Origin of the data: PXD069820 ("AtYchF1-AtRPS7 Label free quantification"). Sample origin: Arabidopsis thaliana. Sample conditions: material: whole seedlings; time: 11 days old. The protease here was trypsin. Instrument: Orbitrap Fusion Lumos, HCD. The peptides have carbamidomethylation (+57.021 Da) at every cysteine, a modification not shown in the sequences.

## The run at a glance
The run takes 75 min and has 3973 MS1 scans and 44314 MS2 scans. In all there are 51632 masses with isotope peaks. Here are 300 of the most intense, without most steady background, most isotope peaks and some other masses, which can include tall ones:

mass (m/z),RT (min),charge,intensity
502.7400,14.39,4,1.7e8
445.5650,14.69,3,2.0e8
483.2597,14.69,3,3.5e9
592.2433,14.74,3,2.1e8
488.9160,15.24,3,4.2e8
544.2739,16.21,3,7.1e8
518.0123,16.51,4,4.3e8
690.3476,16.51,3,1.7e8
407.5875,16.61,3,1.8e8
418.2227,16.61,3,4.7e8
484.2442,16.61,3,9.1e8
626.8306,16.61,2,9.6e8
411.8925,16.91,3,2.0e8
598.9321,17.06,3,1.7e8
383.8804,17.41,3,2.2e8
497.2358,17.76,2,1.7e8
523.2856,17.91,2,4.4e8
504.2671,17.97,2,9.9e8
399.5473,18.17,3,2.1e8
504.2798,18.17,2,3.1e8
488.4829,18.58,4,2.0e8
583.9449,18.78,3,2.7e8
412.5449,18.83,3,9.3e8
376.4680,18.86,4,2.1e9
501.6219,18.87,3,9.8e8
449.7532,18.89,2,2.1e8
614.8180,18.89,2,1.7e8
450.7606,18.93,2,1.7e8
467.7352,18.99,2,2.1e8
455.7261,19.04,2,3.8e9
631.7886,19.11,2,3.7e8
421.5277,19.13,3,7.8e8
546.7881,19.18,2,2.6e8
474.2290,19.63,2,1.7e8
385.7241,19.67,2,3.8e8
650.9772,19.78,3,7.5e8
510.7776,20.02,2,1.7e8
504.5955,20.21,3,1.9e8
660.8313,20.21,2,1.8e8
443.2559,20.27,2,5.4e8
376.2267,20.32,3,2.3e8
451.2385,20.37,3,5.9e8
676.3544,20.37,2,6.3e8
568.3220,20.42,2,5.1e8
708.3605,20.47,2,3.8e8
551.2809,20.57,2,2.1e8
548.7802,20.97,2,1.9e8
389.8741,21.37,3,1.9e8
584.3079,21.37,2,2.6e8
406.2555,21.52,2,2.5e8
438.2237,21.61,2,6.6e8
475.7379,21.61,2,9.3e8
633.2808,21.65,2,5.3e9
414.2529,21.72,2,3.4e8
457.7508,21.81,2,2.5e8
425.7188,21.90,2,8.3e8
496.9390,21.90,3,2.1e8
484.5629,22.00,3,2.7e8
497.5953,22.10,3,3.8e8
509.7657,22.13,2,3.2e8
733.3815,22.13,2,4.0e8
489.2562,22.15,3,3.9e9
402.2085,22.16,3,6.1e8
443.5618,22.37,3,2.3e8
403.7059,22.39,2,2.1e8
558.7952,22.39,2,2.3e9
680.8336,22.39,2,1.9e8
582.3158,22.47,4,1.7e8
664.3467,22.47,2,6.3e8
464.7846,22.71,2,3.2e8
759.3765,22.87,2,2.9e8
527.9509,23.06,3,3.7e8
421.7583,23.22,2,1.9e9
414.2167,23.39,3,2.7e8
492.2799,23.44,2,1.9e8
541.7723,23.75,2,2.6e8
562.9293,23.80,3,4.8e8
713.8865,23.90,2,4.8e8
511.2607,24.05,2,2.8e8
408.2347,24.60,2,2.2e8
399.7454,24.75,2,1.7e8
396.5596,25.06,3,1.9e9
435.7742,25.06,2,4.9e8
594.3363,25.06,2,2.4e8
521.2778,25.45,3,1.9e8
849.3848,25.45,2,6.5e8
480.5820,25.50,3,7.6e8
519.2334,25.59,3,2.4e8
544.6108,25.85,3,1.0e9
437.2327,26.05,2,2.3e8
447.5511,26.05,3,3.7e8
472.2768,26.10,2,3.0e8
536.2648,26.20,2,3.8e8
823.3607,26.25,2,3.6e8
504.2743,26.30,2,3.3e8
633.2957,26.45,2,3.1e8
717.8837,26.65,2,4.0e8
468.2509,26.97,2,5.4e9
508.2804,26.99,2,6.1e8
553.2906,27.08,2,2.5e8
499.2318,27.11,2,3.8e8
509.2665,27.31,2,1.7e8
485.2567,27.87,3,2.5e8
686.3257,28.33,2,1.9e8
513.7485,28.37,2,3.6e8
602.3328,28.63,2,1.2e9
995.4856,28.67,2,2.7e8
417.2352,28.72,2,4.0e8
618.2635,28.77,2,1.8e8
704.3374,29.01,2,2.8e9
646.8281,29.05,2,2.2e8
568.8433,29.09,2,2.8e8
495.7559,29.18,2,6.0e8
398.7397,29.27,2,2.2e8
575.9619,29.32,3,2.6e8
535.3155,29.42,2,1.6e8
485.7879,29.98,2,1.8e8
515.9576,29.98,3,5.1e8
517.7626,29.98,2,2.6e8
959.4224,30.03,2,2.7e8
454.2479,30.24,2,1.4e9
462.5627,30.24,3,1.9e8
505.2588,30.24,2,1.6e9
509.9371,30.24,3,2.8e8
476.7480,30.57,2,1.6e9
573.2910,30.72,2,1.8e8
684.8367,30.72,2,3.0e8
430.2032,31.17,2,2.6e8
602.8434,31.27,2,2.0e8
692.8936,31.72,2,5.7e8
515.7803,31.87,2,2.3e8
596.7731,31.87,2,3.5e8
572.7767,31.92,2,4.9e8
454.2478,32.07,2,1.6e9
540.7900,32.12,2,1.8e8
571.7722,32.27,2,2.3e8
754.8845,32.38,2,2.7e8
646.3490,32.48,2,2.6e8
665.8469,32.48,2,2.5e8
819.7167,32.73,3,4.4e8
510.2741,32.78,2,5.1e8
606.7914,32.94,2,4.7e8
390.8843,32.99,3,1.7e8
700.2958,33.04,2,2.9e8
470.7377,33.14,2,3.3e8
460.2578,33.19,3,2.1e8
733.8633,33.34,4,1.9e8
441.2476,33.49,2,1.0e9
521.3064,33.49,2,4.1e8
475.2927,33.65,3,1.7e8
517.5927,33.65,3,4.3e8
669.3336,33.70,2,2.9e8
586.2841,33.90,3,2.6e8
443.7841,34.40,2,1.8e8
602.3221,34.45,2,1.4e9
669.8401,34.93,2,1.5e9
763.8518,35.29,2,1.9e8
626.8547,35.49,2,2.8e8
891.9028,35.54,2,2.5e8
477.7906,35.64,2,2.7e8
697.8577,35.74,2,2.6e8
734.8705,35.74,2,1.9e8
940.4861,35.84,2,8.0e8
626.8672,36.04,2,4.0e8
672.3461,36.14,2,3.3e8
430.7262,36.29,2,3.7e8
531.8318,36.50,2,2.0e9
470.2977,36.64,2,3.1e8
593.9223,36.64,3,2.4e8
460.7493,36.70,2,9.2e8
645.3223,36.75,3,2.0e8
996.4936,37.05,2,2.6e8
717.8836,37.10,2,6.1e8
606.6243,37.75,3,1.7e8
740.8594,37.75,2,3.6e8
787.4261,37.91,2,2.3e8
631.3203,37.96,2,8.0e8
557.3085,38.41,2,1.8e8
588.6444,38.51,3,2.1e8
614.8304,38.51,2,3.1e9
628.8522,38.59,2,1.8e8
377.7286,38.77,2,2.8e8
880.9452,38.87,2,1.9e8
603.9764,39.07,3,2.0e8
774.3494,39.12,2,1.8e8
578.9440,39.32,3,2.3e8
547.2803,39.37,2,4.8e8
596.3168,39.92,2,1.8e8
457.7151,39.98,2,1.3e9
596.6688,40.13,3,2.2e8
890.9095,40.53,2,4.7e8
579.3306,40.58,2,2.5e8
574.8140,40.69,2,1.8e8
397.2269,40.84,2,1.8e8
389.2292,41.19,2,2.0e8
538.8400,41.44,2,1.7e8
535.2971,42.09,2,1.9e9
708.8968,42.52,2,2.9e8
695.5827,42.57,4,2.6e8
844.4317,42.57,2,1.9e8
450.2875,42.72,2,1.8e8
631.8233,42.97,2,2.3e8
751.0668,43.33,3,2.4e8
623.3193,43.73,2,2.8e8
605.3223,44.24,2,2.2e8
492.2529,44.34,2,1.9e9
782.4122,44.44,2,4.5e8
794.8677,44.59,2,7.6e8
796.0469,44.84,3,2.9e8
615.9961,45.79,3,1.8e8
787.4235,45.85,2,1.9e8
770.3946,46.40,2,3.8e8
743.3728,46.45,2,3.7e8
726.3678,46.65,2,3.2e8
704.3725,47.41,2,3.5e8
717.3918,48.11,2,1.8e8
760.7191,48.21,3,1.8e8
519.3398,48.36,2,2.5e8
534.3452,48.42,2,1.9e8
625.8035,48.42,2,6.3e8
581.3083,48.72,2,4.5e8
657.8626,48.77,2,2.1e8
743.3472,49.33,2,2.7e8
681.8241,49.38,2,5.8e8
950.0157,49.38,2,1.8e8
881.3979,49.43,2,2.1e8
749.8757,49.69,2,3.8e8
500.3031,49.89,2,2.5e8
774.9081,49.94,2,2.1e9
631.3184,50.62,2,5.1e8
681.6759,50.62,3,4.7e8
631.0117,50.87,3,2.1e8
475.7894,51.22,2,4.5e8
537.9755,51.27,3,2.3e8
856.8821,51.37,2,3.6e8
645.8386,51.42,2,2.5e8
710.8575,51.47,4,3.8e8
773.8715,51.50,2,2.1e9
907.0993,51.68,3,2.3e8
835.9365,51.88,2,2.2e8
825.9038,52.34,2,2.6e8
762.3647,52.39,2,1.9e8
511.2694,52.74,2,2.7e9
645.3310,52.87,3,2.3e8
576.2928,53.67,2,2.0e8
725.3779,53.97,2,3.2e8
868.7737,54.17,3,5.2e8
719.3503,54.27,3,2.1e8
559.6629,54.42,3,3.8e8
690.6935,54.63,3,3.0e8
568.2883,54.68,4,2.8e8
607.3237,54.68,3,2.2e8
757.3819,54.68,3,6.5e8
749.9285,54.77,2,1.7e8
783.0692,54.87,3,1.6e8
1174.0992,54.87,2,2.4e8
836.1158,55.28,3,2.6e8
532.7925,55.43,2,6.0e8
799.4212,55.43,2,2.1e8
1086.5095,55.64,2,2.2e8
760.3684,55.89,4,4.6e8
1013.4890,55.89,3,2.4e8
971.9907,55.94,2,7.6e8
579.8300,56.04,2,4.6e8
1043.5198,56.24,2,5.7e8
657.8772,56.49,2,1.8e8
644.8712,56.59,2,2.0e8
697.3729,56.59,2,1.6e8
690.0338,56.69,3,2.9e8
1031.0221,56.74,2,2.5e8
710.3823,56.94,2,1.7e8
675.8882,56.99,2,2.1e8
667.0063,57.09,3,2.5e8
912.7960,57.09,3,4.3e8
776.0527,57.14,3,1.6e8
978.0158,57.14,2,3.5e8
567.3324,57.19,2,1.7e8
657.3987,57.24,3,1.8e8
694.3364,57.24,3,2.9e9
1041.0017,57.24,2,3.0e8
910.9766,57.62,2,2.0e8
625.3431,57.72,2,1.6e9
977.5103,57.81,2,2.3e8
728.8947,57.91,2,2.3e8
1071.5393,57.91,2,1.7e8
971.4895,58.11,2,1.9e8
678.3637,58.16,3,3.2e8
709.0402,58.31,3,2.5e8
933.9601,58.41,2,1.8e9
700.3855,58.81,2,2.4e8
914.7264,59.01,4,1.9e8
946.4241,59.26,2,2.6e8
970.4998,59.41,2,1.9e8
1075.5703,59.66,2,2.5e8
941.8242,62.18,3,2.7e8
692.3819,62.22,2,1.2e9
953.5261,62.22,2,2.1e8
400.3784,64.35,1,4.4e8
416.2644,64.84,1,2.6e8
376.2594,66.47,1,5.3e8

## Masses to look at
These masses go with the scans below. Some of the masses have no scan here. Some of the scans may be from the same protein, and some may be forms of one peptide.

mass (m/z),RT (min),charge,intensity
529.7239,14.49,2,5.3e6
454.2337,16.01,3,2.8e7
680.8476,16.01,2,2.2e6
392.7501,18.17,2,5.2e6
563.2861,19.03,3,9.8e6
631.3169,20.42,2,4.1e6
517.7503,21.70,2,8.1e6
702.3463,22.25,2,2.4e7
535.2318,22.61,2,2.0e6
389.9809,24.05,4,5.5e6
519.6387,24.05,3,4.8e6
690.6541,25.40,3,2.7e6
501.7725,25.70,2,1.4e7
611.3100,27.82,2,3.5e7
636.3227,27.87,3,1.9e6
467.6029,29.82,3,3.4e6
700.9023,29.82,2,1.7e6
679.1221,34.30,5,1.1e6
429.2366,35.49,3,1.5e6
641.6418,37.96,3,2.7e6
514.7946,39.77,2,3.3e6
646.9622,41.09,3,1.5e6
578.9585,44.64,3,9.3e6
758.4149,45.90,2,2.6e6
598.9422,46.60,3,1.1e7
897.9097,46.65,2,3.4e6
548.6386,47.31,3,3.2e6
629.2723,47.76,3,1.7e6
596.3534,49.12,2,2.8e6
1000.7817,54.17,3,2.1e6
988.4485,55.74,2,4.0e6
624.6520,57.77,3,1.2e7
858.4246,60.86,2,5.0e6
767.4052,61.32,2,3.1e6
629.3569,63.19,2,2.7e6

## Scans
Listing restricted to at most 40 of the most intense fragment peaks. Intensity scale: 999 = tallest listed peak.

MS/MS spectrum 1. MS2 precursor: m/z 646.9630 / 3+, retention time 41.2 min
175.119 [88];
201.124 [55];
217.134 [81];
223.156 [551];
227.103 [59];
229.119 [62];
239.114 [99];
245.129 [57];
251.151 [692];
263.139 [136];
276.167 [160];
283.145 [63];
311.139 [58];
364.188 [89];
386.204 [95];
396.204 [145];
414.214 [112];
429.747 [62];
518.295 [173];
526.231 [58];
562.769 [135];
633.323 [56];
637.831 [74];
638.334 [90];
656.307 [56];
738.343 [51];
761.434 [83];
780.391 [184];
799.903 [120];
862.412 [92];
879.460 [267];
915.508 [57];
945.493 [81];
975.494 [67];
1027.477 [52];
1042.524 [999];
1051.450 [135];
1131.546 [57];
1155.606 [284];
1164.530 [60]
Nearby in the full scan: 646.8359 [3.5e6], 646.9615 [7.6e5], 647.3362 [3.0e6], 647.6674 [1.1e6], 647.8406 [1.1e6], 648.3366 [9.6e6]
Call: YGPFYFISGNEDNCKK (confidence 60%)
Explained peaks: 526.231 y9^2, 656.307 y11^2, 1051.450 y9, 1164.530 y10
Likely also present: HLYVFDLETR (2+, m/z 646.83): 175.119 y1, 251.151 b2, 276.167 y2, 414.214 b3, 518.295 y4, 633.323 y5, 780.391 y6, 879.460 y7, 1042.524 y8, 1155.606 y9

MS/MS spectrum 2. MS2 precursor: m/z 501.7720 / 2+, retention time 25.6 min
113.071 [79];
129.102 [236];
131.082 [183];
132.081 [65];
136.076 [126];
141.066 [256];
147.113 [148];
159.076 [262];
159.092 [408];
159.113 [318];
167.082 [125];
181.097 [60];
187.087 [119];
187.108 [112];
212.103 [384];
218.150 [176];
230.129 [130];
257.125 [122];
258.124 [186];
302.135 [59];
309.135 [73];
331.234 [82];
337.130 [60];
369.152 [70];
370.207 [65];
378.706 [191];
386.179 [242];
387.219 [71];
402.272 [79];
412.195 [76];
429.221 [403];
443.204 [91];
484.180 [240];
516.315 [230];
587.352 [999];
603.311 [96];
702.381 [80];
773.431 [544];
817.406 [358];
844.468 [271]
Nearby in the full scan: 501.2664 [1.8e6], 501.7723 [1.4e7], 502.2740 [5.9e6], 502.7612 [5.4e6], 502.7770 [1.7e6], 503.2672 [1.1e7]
Call: GTAWANAIAK (confidence 99%)
Explained peaks: 129.102 y1-H2O, 131.082 a2, 141.066 b2-H2O, 147.113 y1, 159.076 b2, 159.092 imm W, 212.103 b3-H2O, 218.150 y2, 230.129 internal-AW-CO, 257.125 internal-ANA, 258.124 internal-AW, 331.234 y3, 370.207 internal-ANAI, 378.706 y7-NH3^2, 387.219 y7^2, 402.272 y4, 443.204 internal-AWAN, 516.315 y5, 587.352 y6, 773.431 y7, 844.468 y8

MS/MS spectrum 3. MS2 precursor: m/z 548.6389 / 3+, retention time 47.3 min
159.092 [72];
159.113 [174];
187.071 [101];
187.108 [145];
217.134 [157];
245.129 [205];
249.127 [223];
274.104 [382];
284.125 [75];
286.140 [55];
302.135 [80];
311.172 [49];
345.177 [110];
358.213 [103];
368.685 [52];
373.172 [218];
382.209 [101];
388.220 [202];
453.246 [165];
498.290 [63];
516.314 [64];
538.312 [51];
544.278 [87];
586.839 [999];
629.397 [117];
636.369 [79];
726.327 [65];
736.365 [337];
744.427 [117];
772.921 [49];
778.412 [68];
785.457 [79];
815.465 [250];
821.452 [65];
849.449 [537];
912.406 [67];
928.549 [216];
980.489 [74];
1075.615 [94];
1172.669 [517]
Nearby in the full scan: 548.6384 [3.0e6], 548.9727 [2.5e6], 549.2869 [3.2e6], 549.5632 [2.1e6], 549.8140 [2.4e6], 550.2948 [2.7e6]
Call: VSDAVPFLADLKPSGK (confidence 99%)
Explained peaks: 159.113 a2, 187.071 internal-DA, 187.108 b2, 217.134 internal-PF-CO, 245.129 internal-PF, 274.104 internal-SDA, 284.125 b3-H2O, 286.140 internal-DAV, 302.135 b3, 345.177 a4, 358.213 internal-PFL, 373.172 b4, 388.220 y4, 516.314 y5, 538.312 y10^2, 544.278 internal-PFLAD, 586.839 y11^2, 629.397 y6, 636.369 y12^2, 744.427 y7, 772.921 y15^2, 815.465 y8, 928.549 y9, 1075.615 y10, 1172.669 y11
Likely also present: APAAAAPEGLMV (2+, m/z 549.29): 249.127 y2, 311.172 b4, 382.209 b5, 453.246 b6, 736.365 b9, 849.449 b10, 980.489 b11

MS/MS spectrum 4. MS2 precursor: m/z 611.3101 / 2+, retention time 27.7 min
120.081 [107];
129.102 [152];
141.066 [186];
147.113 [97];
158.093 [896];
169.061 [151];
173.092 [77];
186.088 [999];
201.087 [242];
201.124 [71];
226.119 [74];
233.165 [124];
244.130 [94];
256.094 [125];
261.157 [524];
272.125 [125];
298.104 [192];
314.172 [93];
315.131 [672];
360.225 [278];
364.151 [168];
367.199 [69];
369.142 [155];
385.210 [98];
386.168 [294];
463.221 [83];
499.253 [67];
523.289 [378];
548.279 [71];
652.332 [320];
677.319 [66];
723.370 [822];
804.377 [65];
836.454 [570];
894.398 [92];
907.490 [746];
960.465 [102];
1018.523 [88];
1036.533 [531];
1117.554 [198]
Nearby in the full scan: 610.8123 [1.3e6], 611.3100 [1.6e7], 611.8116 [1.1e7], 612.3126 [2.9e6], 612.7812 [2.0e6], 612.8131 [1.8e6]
Call: NAEALAEYVNK (confidence 99%)
Explained peaks: 129.102 y1-H2O, 147.113 y1, 158.093 a2, 169.061 b2-NH3, 173.092 internal-AE-CO, 186.088 b2, 201.087 internal-AE, 244.130 y2-NH3, 261.157 y2, 272.125 internal-AEA, 298.104 b3-NH3, 314.172 internal-EAL, 315.131 b3, 360.225 y3, 364.151 internal-AEY, 369.142 b4-NH3, 385.210 internal-AEAL, 386.168 b4, 463.221 internal-AEYV, 499.253 b5, 523.289 y4, 652.332 y5, 723.370 y6, 836.454 y7, 907.490 y8, 1018.523 y9-H2O, 1036.533 y9

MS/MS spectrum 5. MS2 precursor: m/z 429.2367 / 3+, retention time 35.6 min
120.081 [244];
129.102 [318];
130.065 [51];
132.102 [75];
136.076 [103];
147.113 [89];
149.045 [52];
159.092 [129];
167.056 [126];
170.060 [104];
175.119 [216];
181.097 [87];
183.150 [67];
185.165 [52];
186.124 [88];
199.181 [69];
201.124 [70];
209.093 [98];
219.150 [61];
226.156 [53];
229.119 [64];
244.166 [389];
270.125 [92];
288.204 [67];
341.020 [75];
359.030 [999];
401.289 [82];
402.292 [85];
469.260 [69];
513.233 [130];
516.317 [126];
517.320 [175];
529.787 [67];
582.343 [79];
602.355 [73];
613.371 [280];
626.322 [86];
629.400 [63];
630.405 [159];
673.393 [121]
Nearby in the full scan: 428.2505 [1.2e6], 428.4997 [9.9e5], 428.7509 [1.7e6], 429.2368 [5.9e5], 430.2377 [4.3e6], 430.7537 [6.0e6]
Call: VFNQDLFFKK (confidence 60%)
Explained peaks: 120.081 imm F, 129.102 y1-H2O, 147.113 y1, 219.150 a2

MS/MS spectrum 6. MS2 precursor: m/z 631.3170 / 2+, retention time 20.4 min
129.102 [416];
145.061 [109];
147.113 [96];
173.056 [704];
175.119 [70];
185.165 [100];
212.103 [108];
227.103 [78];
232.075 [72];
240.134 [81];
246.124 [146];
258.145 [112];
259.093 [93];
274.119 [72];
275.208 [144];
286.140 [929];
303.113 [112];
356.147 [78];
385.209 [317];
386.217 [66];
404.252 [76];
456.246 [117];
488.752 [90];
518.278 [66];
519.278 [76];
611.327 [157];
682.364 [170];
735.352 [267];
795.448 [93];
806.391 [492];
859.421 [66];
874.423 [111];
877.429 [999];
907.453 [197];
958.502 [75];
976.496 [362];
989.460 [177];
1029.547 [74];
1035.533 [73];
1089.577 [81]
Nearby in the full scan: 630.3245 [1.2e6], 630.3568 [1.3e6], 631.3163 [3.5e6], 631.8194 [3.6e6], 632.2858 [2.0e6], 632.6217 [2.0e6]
Call: (+43.01)-ELVAASEDEKK (confidence 90%)
Explained peaks: 129.102 y1-H2O, 145.061 a1, 147.113 y1, 173.056 b1, 258.145 a2, 275.208 y2, 286.140 b2, 385.209 b3, 404.252 y3, 456.246 b4, 488.752 y9^2, 519.278 y4, 735.352 y6, 806.391 y7, 859.421 y8-H2O, 877.429 y8, 976.496 y9, 1089.577 y10

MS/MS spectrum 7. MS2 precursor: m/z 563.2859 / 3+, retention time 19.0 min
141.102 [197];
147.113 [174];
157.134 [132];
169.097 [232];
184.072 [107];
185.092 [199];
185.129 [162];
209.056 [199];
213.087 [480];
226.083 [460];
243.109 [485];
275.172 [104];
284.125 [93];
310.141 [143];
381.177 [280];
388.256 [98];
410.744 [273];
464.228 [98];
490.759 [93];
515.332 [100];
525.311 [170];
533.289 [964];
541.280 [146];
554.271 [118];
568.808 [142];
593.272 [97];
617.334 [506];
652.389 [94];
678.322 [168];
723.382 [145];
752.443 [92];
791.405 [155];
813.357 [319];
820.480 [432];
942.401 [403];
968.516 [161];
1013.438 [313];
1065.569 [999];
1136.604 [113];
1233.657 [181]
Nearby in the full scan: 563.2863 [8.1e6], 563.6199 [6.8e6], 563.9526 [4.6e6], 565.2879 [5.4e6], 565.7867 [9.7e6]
Call: NQPDPAPSENLHIQK (confidence 99%)
Explained peaks: 141.102 internal-PA-CO, 147.113 y1, 169.097 internal-PA, 185.092 internal-PS, 213.087 internal-PD, 226.083 b2-NH3, 243.109 b2, 275.172 y2, 284.125 internal-DPA, 310.141 internal-PDP, 381.177 internal-PDPA, 388.256 y3, 525.311 y4, 533.289 y9^2, 568.808 y10^2, 617.334 y11^2, 678.322 internal-PSENLH, 752.443 y6, 968.516 y8, 1065.569 y9, 1136.604 y10, 1233.657 y11
Likely also present: IAEGYEMASR (2+, m/z 563.76): 185.129 b2, 464.228 y4, 593.272 y5, 813.357 y7, 942.401 y8, 1013.438 y9

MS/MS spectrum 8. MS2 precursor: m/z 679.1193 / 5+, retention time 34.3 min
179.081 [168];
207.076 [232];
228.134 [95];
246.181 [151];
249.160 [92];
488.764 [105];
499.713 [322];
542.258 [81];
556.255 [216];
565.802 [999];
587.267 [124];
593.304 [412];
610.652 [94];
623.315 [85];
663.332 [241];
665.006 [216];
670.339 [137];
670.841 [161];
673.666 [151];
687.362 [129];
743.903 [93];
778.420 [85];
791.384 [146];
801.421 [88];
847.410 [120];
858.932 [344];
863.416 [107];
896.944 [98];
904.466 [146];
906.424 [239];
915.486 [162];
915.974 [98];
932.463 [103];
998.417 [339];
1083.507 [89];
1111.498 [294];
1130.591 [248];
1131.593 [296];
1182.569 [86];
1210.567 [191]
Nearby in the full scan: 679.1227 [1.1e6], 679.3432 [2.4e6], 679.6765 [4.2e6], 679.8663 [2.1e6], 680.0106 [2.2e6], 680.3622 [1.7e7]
Call: NSYAVPHNESSDQVAVDIDYHHNMLASHLK (confidence 60%)
Explained peaks: 847.410 y14^2, 896.944 y15^2, 932.463 y16^2

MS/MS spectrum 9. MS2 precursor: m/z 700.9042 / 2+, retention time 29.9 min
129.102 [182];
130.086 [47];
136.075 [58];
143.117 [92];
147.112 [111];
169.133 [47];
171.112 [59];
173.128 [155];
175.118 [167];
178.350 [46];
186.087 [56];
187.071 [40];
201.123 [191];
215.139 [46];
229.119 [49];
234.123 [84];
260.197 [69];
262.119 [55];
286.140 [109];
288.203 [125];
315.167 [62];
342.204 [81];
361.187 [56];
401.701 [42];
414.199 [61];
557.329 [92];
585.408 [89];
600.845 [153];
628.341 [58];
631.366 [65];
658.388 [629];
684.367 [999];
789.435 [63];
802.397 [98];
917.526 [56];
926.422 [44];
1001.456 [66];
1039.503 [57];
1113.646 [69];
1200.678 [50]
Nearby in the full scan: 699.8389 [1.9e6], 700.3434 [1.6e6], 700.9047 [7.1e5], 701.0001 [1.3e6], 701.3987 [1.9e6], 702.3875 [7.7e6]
Call: SISPVKADELTLK (confidence 99%)
Explained peaks: 129.102 y1-H2O, 130.086 y1-NH3, 147.112 y1, 173.128 a2, 201.123 b2, 260.197 y2, 315.167 internal-KAD, 342.204 b7^2, 557.329 y10^2, 600.845 y11^2, 789.435 y7, 917.526 y8, 1113.646 y10, 1200.678 y11

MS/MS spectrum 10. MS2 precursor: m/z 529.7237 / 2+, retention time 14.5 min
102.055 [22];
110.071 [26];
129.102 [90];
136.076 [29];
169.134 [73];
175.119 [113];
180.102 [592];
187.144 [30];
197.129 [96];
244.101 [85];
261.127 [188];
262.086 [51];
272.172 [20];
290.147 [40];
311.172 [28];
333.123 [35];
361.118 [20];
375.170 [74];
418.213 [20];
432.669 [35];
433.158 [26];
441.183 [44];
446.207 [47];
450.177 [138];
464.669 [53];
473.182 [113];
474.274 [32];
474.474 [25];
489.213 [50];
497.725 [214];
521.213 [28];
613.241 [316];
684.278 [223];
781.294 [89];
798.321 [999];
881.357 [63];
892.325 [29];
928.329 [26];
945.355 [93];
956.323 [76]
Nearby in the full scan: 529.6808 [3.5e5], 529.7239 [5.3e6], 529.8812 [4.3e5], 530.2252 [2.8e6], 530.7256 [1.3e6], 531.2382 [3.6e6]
Call: LM(+15.99)NAYCDR (confidence 99%)
Explained peaks: 136.076 imm Y, 175.119 y1, 197.129 b2-CH4SO, 261.127 b2, 262.086 internal-M(+15.99)N, 290.147 y2, 311.172 b3-CH4SO, 333.123 internal-M(+15.99)NA, 375.170 b3, 418.213 a4, 441.183 y7-CH4SO^2, 446.207 b4, 450.177 y3, 464.669 y7-NH3^2, 473.182 y7^2, 497.725 prec-CH4SO^2, 521.213 prec-NH3^2, 613.241 y4, 684.278 y5, 781.294 y6-NH3, 798.321 y6, 881.357 y7-CH4SO, 928.329 y7-NH3, 945.355 y7

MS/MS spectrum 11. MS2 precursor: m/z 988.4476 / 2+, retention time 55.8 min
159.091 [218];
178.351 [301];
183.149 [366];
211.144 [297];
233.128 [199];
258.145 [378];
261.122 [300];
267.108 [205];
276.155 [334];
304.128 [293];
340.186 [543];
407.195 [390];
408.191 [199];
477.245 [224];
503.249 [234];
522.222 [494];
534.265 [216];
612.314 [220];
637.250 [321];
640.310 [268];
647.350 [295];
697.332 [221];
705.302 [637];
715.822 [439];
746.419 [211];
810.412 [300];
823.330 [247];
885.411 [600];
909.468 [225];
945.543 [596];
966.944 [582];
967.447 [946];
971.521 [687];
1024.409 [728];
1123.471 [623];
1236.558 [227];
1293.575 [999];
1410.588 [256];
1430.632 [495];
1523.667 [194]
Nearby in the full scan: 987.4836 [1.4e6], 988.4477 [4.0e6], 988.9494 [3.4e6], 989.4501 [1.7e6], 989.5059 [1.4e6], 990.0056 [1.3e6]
Call: YPIEHGIVNNW(+15.99)DDMEK (confidence 99%)
Explained peaks: 159.091 imm W, 233.128 a2, 258.145 y2-H2O, 261.122 b2, 276.155 y2, 340.186 internal-PIE, 407.195 y3, 477.245 internal-PIEH, 503.249 b4, 522.222 y4, 534.265 internal-PIEHG, 612.314 a5, 637.250 y5, 640.310 b5, 647.350 internal-PIEHGI, 697.332 b6, 810.412 b7

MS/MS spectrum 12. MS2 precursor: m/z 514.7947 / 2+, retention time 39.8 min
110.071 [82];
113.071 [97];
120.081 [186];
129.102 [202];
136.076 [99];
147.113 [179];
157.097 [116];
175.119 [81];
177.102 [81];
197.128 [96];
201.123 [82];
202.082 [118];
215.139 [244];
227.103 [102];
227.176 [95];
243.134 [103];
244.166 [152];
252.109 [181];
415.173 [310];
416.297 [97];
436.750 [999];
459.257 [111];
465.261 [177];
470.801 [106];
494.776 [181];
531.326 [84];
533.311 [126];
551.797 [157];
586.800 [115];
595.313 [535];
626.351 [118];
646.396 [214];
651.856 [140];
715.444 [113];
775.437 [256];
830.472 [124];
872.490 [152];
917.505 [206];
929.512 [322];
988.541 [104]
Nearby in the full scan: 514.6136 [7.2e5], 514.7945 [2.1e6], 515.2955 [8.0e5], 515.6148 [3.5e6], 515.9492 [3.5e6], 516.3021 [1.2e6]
Call: VGPEICLLK (confidence 99%)
Explained peaks: 129.102 a2, 147.113 y1, 157.097 b2, 436.750 y7^2, 465.261 y8^2, 533.311 y4, 646.396 y5, 775.437 y6, 872.490 y7, 929.512 y8

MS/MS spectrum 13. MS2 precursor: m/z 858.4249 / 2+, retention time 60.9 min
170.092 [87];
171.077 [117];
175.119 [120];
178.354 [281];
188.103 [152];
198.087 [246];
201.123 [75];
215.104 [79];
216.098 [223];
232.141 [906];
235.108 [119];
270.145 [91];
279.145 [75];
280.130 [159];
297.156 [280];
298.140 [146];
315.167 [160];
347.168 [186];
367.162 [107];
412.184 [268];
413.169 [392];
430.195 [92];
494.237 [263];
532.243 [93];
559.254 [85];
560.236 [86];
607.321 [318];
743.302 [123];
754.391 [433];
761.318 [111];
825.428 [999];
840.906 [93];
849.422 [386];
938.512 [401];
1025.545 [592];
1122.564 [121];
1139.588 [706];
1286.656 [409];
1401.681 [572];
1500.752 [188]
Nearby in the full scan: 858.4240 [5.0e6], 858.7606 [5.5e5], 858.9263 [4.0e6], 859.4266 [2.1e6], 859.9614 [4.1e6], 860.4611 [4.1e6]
Call: QSVDFNSIAFLFDGR (confidence 99%)
Explained peaks: 175.119 y1, 188.103 a2, 198.087 b2-H2O, 201.123 internal-SI, 215.104 internal-VD, 216.098 b2, 232.141 y2, 297.156 b3-H2O, 298.140 b3-NH3, 315.167 b3, 347.168 y3, 412.184 b4-H2O, 413.169 b4-NH3, 430.195 b4, 494.237 y4, 559.254 b5-H2O, 560.236 b5-NH3, 607.321 y5, 754.391 y6, 761.318 b7-NH3, 825.428 y7, 849.422 prec-H2O^2, 938.512 y8, 1025.545 y9, 1122.564 y10-NH3, 1139.588 y10, 1286.656 y11, 1401.681 y12, 1500.752 y13

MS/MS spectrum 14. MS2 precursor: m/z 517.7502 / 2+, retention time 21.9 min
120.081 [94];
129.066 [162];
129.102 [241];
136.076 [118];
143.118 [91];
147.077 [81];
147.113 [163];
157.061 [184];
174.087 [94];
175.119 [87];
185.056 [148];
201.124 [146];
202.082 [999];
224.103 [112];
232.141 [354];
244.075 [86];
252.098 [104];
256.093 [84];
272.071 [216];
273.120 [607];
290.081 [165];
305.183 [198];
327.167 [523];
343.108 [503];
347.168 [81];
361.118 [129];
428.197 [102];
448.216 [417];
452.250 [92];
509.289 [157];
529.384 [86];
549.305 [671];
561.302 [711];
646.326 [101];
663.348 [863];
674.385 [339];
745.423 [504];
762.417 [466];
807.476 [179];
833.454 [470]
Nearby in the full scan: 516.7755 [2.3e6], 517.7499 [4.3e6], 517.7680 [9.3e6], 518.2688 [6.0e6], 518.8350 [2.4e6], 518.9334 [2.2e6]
Call: ECALLTDGR (confidence 99%)
Explained peaks: 175.119 y1, 232.141 y2, 272.071 b2-H2O, 290.081 b2, 343.108 b3-H2O, 347.168 y3, 361.118 b3, 448.216 y4, 561.302 y5, 674.385 y6, 745.423 y7
Likely also present: SNAVNPFSAK (2+, m/z 517.77): 147.113 y1, 202.082 b2, 273.120 b3, 305.183 y3, 452.250 y4, 549.305 y5, 663.348 y6, 762.417 y7, 833.454 y8

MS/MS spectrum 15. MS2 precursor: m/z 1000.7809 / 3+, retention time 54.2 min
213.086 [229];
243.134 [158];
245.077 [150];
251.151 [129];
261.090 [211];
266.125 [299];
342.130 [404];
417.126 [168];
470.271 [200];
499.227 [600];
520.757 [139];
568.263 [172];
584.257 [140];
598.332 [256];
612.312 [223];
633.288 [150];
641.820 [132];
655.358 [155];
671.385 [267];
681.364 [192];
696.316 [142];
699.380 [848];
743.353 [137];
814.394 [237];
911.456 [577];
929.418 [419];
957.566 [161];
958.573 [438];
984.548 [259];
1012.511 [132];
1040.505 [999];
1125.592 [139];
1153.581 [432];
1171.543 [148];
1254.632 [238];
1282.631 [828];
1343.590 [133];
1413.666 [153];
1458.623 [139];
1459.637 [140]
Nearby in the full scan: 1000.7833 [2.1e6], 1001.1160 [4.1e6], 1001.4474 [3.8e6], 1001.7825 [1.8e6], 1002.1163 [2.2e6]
Call: LRAEQTPDELEMEDGDEIDAMLHQTGG (confidence 99%)
Explained peaks: 213.086 internal-PD, 243.134 internal-EL, 245.077 internal-DE, 251.151 internal-LH, 261.090 internal-EM, 266.125 internal-HQ, 342.130 internal-PDE, 417.126 internal-EDGD, 470.271 b4, 499.227 y5, 520.757 b9^2, 584.257 internal-PDELE, 598.332 b5, 612.312 y6, 641.820 b11^2, 671.385 a6, 681.364 b6-H2O, 699.380 b6, 743.353 y7, 814.394 y8, 911.456 b8, 929.418 y9, 1012.511 a9, 1040.505 b9, 1125.592 a10, 1153.581 b10, 1171.543 y11, 1254.632 a11, 1282.631 b11, 1343.590 y13, 1413.666 b12, 1458.623 y14, 1459.637 y14 isotope

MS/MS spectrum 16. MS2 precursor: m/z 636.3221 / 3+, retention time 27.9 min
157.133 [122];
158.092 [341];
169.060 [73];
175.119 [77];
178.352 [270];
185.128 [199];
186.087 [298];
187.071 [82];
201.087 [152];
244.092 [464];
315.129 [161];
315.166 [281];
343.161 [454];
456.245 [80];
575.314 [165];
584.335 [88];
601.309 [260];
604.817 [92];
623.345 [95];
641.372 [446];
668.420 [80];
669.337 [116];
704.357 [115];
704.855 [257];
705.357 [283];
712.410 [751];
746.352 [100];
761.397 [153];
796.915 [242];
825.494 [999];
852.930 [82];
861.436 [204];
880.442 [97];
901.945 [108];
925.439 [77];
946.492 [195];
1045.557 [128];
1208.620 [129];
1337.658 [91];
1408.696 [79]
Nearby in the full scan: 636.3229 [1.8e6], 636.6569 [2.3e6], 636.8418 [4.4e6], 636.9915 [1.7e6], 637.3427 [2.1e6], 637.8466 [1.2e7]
Compared with scan 4, the neutral mass is about 685.34 Da heavier. Recurring here: scan 4's b2 and b3. Shifted by that mass: scan 4's y2 to 946.492 (y9 here), y3 to 1045.557 (y10 here), y4 to 1208.620 (y11 here), y5 to 1337.658 (y12 here), y6 to 1408.696 (y13 here).
Call: NAEALAEYVNKEGGTNVK (confidence 99%)
Explained peaks: 158.092 a2, 169.060 b2-NH3, 186.087 b2, 244.092 internal-EGG, 315.129 b3, 315.166 internal-KEG, 575.314 y6, 604.817 y11^2, 669.337 y12^2, 704.357 y7, 704.855 y13^2, 705.357 y13^2 isotope, 761.397 y14^2, 796.915 y15^2, 852.930 y16-NH3^2, 861.436 y16^2, 946.492 y9, 1045.557 y10, 1208.620 y11, 1337.658 y12, 1408.696 y13

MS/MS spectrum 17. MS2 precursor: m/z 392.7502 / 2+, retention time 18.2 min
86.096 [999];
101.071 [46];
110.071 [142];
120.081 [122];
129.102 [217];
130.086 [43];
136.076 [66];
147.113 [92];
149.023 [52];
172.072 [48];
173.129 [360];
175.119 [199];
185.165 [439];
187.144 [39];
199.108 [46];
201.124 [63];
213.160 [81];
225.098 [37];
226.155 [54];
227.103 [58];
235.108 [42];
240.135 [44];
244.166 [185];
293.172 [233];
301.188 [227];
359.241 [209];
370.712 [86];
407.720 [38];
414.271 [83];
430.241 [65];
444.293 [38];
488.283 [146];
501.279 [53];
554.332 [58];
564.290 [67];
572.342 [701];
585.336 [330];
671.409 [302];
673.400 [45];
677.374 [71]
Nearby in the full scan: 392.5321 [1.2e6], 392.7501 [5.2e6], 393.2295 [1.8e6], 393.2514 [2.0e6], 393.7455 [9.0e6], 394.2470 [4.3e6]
Call: IVGTLGPK (confidence 99%)
Explained peaks: 86.096 imm L/I, 129.102 y1-H2O, 130.086 y1-NH3, 147.113 y1, 185.165 a2, 213.160 b2, 226.155 y2-H2O, 244.166 y2, 301.188 y3, 414.271 y4, 554.332 y6-H2O, 572.342 y6, 671.409 y7

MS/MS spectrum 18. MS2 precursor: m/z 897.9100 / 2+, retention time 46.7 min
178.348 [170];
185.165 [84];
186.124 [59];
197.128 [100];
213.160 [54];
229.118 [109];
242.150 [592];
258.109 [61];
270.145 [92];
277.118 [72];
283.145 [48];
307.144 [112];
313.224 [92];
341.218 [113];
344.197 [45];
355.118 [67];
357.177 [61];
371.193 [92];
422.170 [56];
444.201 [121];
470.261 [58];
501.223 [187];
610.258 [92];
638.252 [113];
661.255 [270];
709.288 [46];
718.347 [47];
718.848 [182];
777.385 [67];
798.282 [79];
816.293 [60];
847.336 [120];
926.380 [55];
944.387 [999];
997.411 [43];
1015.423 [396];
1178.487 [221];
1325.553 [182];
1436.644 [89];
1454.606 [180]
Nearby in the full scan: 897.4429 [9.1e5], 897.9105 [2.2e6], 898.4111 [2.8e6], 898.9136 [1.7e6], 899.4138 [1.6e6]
Call: GALVEFYAPWCGHCK (confidence 99%)
Explained peaks: 185.165 internal-LV-CO, 213.160 internal-LV, 229.118 internal-VE, 242.150 b3, 277.118 internal-EF, 307.144 y2, 313.224 a4, 341.218 b4, 355.118 internal-CGH, 444.201 y3, 470.261 b5, 501.223 y4, 638.252 internal-PWCGH, 661.255 y5, 798.282 internal-PWCGHC, 847.336 y6, 944.387 y7, 1015.423 y8, 1178.487 y9, 1325.553 y10, 1454.606 y11

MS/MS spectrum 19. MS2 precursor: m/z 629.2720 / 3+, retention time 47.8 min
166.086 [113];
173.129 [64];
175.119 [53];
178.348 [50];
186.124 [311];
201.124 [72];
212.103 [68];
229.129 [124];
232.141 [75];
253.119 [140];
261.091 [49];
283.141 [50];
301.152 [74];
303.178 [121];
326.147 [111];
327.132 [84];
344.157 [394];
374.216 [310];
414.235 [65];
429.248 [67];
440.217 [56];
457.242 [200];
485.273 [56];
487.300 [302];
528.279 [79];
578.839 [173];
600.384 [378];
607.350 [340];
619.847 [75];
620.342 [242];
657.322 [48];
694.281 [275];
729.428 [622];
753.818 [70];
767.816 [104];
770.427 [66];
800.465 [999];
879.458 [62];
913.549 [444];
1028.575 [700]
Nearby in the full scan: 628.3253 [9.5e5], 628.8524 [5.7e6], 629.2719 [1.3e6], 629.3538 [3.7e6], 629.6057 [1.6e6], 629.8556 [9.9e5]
Call: AGHDYDGGRDLDDFVSF (confidence 85%)
Explained peaks: 166.086 y1, 253.119 y2, 694.281 b13^2, 767.816 b14^2

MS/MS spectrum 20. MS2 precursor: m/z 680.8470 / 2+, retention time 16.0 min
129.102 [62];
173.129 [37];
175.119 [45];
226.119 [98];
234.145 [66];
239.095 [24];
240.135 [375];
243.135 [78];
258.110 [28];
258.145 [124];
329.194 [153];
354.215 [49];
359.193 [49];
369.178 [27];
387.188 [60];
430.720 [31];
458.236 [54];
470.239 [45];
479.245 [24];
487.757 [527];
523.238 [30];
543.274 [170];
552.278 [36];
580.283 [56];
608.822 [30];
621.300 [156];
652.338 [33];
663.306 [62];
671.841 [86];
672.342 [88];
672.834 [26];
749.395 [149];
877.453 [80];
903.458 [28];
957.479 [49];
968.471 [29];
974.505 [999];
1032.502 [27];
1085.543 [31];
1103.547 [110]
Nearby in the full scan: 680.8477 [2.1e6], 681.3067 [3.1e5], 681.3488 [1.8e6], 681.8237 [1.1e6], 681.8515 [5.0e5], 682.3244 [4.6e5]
Call: GSLEPQKYEGPR (confidence 99%)
Explained peaks: 175.119 y1, 226.119 internal-PQ, 240.135 b3-H2O, 243.135 internal-LE, 258.145 b3, 329.194 y3, 354.215 internal-PQK, 359.193 a4, 369.178 b4-H2O, 387.188 b4, 430.720 y7-NH3^2, 458.236 y4, 479.245 y8-NH3^2, 487.757 y8^2, 543.274 y9-H2O^2, 552.278 y9^2, 608.822 y10^2, 621.300 y5, 652.338 y11^2, 671.841 prec-H2O^2, 672.342 prec-H2O^2 isotope, 749.395 y6, 877.453 y7, 903.458 b8, 957.479 y8-NH3, 974.505 y8, 1032.502 b9, 1085.543 y9-H2O, 1103.547 y9

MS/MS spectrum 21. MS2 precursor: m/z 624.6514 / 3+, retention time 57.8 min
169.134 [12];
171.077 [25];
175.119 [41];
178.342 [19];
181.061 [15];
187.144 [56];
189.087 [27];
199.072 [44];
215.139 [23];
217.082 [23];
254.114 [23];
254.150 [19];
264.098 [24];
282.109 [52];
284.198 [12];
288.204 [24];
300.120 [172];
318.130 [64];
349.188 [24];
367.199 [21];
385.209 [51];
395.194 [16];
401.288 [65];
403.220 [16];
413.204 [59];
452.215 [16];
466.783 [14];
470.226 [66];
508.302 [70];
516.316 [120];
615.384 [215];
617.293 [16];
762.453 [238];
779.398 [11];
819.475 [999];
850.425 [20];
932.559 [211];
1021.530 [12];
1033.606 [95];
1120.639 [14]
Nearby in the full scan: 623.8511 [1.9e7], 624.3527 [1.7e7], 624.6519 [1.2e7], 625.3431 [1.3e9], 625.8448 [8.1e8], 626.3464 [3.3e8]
Call: QSVDFNSIAFLFDGRR (confidence 60%)
Explained peaks: 175.119 y1, 199.072 b2-NH3, 779.398 y13^2
Likely also present: ESTLGFVDLLR (2+, m/z 625.34): 217.082 b2, 288.204 y2, 318.130 b3, 401.288 y3, 516.316 y4, 615.384 y5, 762.453 y6, 819.475 y7, 932.559 y8, 1033.606 y9, 1120.639 y10

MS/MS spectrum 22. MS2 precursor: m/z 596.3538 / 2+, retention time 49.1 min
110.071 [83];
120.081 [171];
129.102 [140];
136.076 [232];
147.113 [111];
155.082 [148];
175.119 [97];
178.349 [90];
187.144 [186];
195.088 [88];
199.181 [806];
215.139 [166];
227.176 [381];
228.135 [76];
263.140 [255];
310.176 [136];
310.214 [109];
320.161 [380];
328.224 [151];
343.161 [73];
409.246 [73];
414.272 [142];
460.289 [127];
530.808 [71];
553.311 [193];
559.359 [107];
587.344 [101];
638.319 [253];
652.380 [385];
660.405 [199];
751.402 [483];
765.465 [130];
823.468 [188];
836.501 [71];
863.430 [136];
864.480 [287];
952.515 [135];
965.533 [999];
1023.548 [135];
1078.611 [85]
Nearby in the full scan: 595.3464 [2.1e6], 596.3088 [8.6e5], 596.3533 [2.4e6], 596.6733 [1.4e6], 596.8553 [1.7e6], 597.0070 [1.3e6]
Call: LLTLINDVYK (confidence 99%)
Explained peaks: 129.102 y1-H2O, 136.076 imm Y, 147.113 y1, 187.144 internal-LT-CO, 199.181 a2, 215.139 internal-LT, 227.176 b2, 228.135 internal-IN, 263.140 internal-VY, 310.176 y2, 310.214 b3-H2O, 328.224 b3, 343.161 internal-IND, 409.246 y3, 530.808 y9-H2O^2, 587.344 prec-H2O^2, 638.319 y5, 751.402 y6, 864.480 y7, 965.533 y8, 1078.611 y9

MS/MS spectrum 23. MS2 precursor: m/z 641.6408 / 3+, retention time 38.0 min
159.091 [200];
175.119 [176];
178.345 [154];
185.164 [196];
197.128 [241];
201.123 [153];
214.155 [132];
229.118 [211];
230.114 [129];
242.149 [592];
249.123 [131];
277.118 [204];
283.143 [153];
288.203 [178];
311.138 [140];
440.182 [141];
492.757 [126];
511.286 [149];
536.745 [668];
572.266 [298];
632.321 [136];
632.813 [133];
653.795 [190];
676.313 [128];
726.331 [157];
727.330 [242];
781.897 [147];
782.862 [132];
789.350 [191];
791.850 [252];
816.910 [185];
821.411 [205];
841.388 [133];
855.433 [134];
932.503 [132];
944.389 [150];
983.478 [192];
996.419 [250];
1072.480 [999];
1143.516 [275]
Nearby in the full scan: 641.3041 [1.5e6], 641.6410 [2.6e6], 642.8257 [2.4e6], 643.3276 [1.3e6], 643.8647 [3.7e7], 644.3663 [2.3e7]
Relative to scan 18, the neutral mass is about 128.10 Da heavier. Shared peaks include scan 18's b3. Shifted by that mass: scan 18's y5 to 789.350 (y6 here), y7 to 1072.480 (y8 here), y8 to 1143.516 (y9 here).
Call: GALVEFYAPWCGHCKK (confidence 90%)
Explained peaks: 159.091 imm W, 201.123 internal-VE-CO, 214.155 a3, 229.118 internal-VE, 242.149 b3, 249.123 internal-EF-CO, 277.118 internal-EF, 283.143 internal-FY-CO, 311.138 internal-FY, 440.182 internal-EFY, 536.745 y8^2, 572.266 y9^2, 653.795 y10^2, 727.330 y11^2, 789.350 y6, 791.850 y12^2, 841.388 y13^2, 1072.480 y8, 1143.516 y9

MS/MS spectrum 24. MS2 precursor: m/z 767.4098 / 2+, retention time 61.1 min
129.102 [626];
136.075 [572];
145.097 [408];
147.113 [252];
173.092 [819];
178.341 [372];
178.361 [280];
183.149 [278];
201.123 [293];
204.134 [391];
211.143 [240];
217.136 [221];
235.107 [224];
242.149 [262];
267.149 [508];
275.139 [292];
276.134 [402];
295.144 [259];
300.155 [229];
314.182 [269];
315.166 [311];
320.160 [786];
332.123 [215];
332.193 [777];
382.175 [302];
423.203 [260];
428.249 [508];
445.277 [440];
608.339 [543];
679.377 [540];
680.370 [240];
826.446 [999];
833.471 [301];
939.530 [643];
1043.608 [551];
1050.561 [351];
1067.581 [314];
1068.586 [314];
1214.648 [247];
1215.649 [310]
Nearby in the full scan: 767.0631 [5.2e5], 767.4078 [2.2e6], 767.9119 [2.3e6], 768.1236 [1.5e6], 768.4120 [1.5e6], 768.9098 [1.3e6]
Call: TAFFQLFAYIQGK (confidence 99%)
Explained peaks: 129.102 y1-H2O, 136.075 imm Y, 145.097 a2, 147.113 y1, 173.092 b2, 204.134 y2, 235.107 internal-AY, 242.149 internal-QL, 267.149 internal-FF-CO, 276.134 internal-FQ, 295.144 internal-FF, 314.182 y3-H2O, 315.166 y3-NH3, 320.160 b3, 332.193 y3, 382.175 internal-FAY, 423.203 internal-FFQ, 428.249 y4-NH3, 445.277 y4, 608.339 y5, 679.377 y6, 826.446 y7, 939.530 y8, 1050.561 y9-NH3, 1067.581 y9, 1068.586 y9 isotope, 1214.648 y10, 1215.649 y10 isotope

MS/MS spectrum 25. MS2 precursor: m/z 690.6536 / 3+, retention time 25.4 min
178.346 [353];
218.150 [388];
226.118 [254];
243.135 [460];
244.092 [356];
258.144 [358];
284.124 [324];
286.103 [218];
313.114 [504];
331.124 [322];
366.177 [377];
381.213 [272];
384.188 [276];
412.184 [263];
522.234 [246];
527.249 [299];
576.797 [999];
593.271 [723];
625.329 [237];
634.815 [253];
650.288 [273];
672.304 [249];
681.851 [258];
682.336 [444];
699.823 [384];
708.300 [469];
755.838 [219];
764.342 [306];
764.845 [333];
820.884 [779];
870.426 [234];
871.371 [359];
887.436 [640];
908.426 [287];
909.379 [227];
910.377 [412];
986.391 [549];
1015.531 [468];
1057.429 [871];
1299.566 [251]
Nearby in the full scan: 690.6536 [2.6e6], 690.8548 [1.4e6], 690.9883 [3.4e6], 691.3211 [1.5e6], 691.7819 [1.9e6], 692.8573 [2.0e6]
Call: GADSVLEVNKADYDACNTK (confidence 99%)
Explained peaks: 243.135 internal-LE, 244.092 b3, 313.114 b4-H2O, 331.124 b4, 412.184 b5-H2O, 522.234 y4, 593.271 y5, 650.288 y11^2, 699.823 y12^2, 708.300 y6, 755.838 y13-NH3^2, 764.342 y13^2, 764.845 y13^2 isotope, 820.884 y14^2, 870.426 y15^2, 871.371 y7, 986.391 y8, 1057.429 y9, 1299.566 y11
Likely also present: IDHKFDLMYAK (2+, m/z 690.85): 218.150 y2, 366.177 b3, 381.213 y3, 887.436 y7, 1015.531 y8

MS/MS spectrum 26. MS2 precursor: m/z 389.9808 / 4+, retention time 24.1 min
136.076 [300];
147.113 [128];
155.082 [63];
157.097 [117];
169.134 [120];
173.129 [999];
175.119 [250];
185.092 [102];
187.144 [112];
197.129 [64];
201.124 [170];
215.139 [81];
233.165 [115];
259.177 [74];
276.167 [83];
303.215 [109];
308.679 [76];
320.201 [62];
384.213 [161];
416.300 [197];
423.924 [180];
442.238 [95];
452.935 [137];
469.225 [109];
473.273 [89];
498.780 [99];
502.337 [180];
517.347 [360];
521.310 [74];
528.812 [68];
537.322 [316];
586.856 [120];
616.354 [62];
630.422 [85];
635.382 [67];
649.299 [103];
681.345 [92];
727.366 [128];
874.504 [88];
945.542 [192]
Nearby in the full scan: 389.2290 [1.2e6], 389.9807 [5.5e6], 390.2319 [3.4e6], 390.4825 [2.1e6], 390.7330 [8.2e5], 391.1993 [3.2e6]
Relative to scan 9, the neutral mass is about 156.10 Da heavier. Recurring here: that scan's b2. Shifted by that mass, divided by the ion's charge: scan 9's y1 to 303.215 (y2 here), y2 to 416.300 (y3 here), y7 to 945.542 (y8 here), y10^2 to 635.382 (y11^2 here).
Call: SISPVKADELTLKR (confidence 99%)
Explained peaks: 157.097 internal-SP-CO, 169.134 internal-PV-CO, 173.129 a2, 175.119 y1, 185.092 internal-SP, 187.144 internal-LT-CO, 197.129 internal-PV, 201.124 b2, 215.139 internal-LT, 259.177 y4^2, 303.215 y2, 416.300 y3, 423.924 y11^3, 452.935 y12^3, 473.273 y8^2, 517.347 y4, 528.812 y9-NH3^2, 537.322 y9^2, 586.856 y10^2, 635.382 y11^2, 874.504 y7, 945.542 y8

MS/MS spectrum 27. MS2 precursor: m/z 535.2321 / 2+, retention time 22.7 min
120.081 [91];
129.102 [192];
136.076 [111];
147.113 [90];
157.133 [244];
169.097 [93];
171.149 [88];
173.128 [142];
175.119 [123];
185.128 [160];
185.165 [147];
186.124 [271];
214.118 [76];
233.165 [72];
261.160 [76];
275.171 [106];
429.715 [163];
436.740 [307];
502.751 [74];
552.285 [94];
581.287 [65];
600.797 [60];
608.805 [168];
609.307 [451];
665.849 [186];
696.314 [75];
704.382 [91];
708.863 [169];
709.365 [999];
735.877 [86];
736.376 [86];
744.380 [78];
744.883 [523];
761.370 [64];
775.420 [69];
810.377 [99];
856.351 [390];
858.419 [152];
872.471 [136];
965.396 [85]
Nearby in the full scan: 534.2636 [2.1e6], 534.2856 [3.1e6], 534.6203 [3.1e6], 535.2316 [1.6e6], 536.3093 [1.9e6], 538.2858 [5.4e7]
Call: NVCDCFVR (confidence 80%)
Explained peaks: 120.081 imm F, 175.119 y1, 186.124 a2, 214.118 b2, 581.287 y4, 696.314 y5, 856.351 y6

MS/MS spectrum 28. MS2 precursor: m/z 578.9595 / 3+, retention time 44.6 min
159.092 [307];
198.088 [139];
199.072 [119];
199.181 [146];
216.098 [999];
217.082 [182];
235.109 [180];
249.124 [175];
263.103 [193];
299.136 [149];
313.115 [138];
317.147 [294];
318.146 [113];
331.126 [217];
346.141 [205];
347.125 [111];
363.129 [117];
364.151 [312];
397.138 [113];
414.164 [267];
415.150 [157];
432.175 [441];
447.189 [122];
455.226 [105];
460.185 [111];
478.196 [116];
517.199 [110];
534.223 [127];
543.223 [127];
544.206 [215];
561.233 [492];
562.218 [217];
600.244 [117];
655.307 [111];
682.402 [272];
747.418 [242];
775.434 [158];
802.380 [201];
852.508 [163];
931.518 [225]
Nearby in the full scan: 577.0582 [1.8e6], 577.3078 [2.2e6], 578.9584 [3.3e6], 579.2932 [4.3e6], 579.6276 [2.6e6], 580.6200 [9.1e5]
Call: not identified

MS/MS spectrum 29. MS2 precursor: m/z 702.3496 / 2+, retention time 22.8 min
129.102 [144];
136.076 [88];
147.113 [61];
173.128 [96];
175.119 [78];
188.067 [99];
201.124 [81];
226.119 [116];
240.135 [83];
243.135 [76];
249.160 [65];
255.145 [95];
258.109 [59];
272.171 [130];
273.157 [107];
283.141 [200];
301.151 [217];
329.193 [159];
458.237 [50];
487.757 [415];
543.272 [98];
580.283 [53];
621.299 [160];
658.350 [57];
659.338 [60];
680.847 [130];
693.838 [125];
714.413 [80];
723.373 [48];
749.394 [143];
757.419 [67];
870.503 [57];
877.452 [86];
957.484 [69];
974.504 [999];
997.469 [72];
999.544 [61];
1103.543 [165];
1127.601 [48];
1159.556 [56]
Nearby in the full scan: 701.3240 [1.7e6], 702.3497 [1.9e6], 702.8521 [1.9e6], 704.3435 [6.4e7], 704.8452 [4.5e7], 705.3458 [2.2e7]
Against scan 20, this peptide measures about 43.01 Da heavier. Shared peaks include scan 20's y3, y4, y5, y6, y7, y8, y8^2 and y9. Shifted by that mass: that scan's b3 to 301.151.
Call: (+43.01)-GSLEPQKYEGPR (confidence 85%)
Explained peaks: 136.076 imm Y, 173.128 internal-SL-CO, 175.119 y1, 188.067 b2, 201.124 internal-SL, 226.119 internal-PQ, 243.135 internal-LE, 255.145 y2-NH3, 272.171 y2, 273.157 a3, 283.141 b3-H2O, 301.151 b3, 329.193 y3, 458.237 y4, 487.757 y8^2, 543.272 y9-H2O^2, 621.299 y5, 693.838 prec-NH3^2, 749.394 y6, 877.452 y7, 957.484 y8-NH3, 974.504 y8, 1103.543 y9

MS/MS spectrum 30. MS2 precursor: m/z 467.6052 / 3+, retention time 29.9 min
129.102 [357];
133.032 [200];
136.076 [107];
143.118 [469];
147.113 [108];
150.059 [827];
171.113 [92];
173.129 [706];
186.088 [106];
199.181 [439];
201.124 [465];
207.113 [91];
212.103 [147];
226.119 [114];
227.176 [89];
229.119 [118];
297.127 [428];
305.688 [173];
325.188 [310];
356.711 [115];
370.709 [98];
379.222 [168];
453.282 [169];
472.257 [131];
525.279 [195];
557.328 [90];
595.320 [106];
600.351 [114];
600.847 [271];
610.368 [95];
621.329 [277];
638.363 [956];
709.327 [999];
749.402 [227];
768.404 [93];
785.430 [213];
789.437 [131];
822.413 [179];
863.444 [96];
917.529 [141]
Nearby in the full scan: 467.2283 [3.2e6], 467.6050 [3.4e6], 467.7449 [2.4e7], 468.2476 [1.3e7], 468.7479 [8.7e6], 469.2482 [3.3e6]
The same neutral mass as scan 9, in a different charge state and at about the same time. Shared peaks include scan 9's b2, y1, y7, y8, y10^2 and y11^2.
Call: SISPVKADELTLK (confidence 90%)
Explained peaks: 129.102 y1-H2O, 147.113 y1, 173.129 a2, 201.124 b2, 557.328 y10^2, 600.847 y11^2, 789.437 y7, 917.529 y8

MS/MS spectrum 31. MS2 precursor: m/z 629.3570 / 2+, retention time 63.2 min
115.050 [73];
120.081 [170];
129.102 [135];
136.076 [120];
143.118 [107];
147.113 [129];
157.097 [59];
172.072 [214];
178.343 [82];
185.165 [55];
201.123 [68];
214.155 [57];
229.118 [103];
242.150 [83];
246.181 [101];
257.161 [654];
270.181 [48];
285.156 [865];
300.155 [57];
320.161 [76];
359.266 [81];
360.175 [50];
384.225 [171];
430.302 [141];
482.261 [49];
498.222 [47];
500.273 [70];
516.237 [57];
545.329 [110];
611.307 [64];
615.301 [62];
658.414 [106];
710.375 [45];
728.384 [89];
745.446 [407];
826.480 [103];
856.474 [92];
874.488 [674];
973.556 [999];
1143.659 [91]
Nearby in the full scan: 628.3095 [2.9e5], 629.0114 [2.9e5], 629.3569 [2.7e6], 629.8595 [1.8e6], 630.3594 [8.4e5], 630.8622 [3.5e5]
Call: (+43.01)-AGIVESLDALVK (confidence 90%)
Explained peaks: 115.050 b1, 129.102 y1-H2O, 147.113 y1, 172.072 b2, 201.123 internal-SL, 229.118 internal-VE, 246.181 y2, 257.161 a3, 270.181 internal-GIV, 285.156 b3, 300.155 internal-LDA, 359.266 y3, 384.225 b4, 430.302 y4, 545.329 y5, 658.414 y6, 745.446 y7, 856.474 y8-H2O, 874.488 y8, 973.556 y9, 1143.659 y11

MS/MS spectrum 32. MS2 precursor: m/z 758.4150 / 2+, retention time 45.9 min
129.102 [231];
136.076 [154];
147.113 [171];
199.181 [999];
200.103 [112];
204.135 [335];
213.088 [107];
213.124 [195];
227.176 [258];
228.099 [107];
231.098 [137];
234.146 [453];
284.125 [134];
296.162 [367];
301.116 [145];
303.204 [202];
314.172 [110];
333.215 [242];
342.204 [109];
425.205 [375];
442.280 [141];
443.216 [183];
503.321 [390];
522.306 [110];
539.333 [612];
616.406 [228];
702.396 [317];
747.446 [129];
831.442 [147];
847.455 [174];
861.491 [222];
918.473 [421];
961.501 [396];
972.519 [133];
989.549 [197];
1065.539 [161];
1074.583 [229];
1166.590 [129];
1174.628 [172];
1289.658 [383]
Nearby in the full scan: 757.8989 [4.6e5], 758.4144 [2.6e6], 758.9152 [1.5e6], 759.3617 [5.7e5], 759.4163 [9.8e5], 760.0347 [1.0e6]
Call: LIDGQQNMLGLVSK (confidence 99%)
Explained peaks: 129.102 y1-H2O, 147.113 y1, 199.181 a2, 227.176 b2, 234.146 y2, 301.116 internal-DGQ, 333.215 y3, 342.204 b3, 503.321 y5, 616.406 y6, 747.446 y7, 861.491 y8, 972.519 y9-NH3, 989.549 y9, 1166.590 b11-NH3, 1174.628 y11, 1289.658 y12

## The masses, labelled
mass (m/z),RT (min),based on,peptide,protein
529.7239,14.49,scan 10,LM(+15.99)NAYCDR,SUMO2 (or a close relative)
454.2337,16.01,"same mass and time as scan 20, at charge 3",GSLEPQKYEGPR,PDIL2-1
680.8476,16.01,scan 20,GSLEPQKYEGPR,PDIL2-1
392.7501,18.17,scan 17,IVGTLGPK,Pyruvate kinase (Q94KE3)
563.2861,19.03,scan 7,NQPDPAPSENLHIQK,hypothetical protein (A0A178W6J0)
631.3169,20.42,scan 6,(+43.01)-ELVAASEDEKK,PDIL2-1
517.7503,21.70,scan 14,ECALLTDGR,DHAD
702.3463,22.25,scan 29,(+43.01)-GSLEPQKYEGPR,PDIL2-1
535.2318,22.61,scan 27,NVCDCFVR (uncertain),"TIF3F1, if the peptide is right"
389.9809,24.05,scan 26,SISPVKADELTLKR,PDIL2-1
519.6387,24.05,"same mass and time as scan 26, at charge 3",SISPVKADELTLKR,PDIL2-1
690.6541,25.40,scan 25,GADSVLEVNKADYDACNTK,ENODL2
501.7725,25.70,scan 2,GTAWANAIAK,hypothetical protein (A0A178W6J0)
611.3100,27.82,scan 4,NAEALAEYVNK,PDIL2-1
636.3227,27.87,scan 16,NAEALAEYVNKEGGTNVK,PDIL2-1
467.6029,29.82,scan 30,SISPVKADELTLK,PDIL2-1
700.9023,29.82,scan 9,SISPVKADELTLK,PDIL2-1
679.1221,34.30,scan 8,NSYAVPHNESSDQVAVDIDYHHNMLASHLK (uncertain),"TIF3F1, if the peptide is right"
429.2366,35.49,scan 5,VFNQDLFFKK (uncertain),"a variant or close relative of Pyruvate kinase (Q94KE3), if the peptide is right"
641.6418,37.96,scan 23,GALVEFYAPWCGHCKK,PDIL2-1
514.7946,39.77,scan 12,VGPEICLLK,PYRE-F
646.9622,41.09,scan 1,YGPFYFISGNEDNCKK (uncertain),"ENODL2, if the peptide is right"
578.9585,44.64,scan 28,unknown,-
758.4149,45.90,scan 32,LIDGQQNMLGLVSK,IF3-2
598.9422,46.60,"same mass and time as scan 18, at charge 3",GALVEFYAPWCGHCK,PDIL2-1
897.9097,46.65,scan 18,GALVEFYAPWCGHCK,PDIL2-1
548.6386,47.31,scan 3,VSDAVPFLADLKPSGK,DHAD
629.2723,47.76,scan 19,AGHDYDGGRDLDDFVSF,PDIL2-1
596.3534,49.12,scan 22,LLTLINDVYK,TIF3F1
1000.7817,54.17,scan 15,LRAEQTPDELEMEDGDEIDAMLHQTGG,SUMO2
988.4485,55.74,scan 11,YPIEHGIVNNW(+15.99)DDMEK,ACT1 (or a close relative)
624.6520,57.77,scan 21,QSVDFNSIAFLFDGRR (uncertain),"SUMO2, if the peptide is right"
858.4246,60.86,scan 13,QSVDFNSIAFLFDGR,SUMO2
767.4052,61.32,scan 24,TAFFQLFAYIQGK,hypothetical protein (A0A178W6J0)
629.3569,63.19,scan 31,(+43.01)-AGIVESLDALVK,PDIL2-1

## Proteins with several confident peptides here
- Scans 2, 7 and 24: 3 peptides of hypothetical protein (AXX17_At1g17890, A0A178W6J0). These scans cover residues 86-98, 137-151 and 184-193 of its 232 residues.
- Scans 3 and 14: 2 peptides of Dihydroxy-acid dehydratase, chloroplastic (DHAD, Q9LIR4). These scans cover residues 347-362 and 513-521 of its 608 residues.
- Scans 4, 6, 9, 16, 18, 19, 20, 23, 26, 29, 30 and 31: 10 peptides of Protein disulfide-isomerase like 2-1 (PDIL2-1, O22263). These scans cover residues 42-57, 106-135, 228-244, 263-285 and 338-351 of its 361 residues.
- Scans 10, 13 and 15: 3 peptides of Small ubiquitin-related modifier 2 (SUMO2, Q9FLP6). These scans cover residues 42-64 and 66-92 of its 103 residues. 1 of the peptides could also come from a close relative. Scan 21 may belong here too.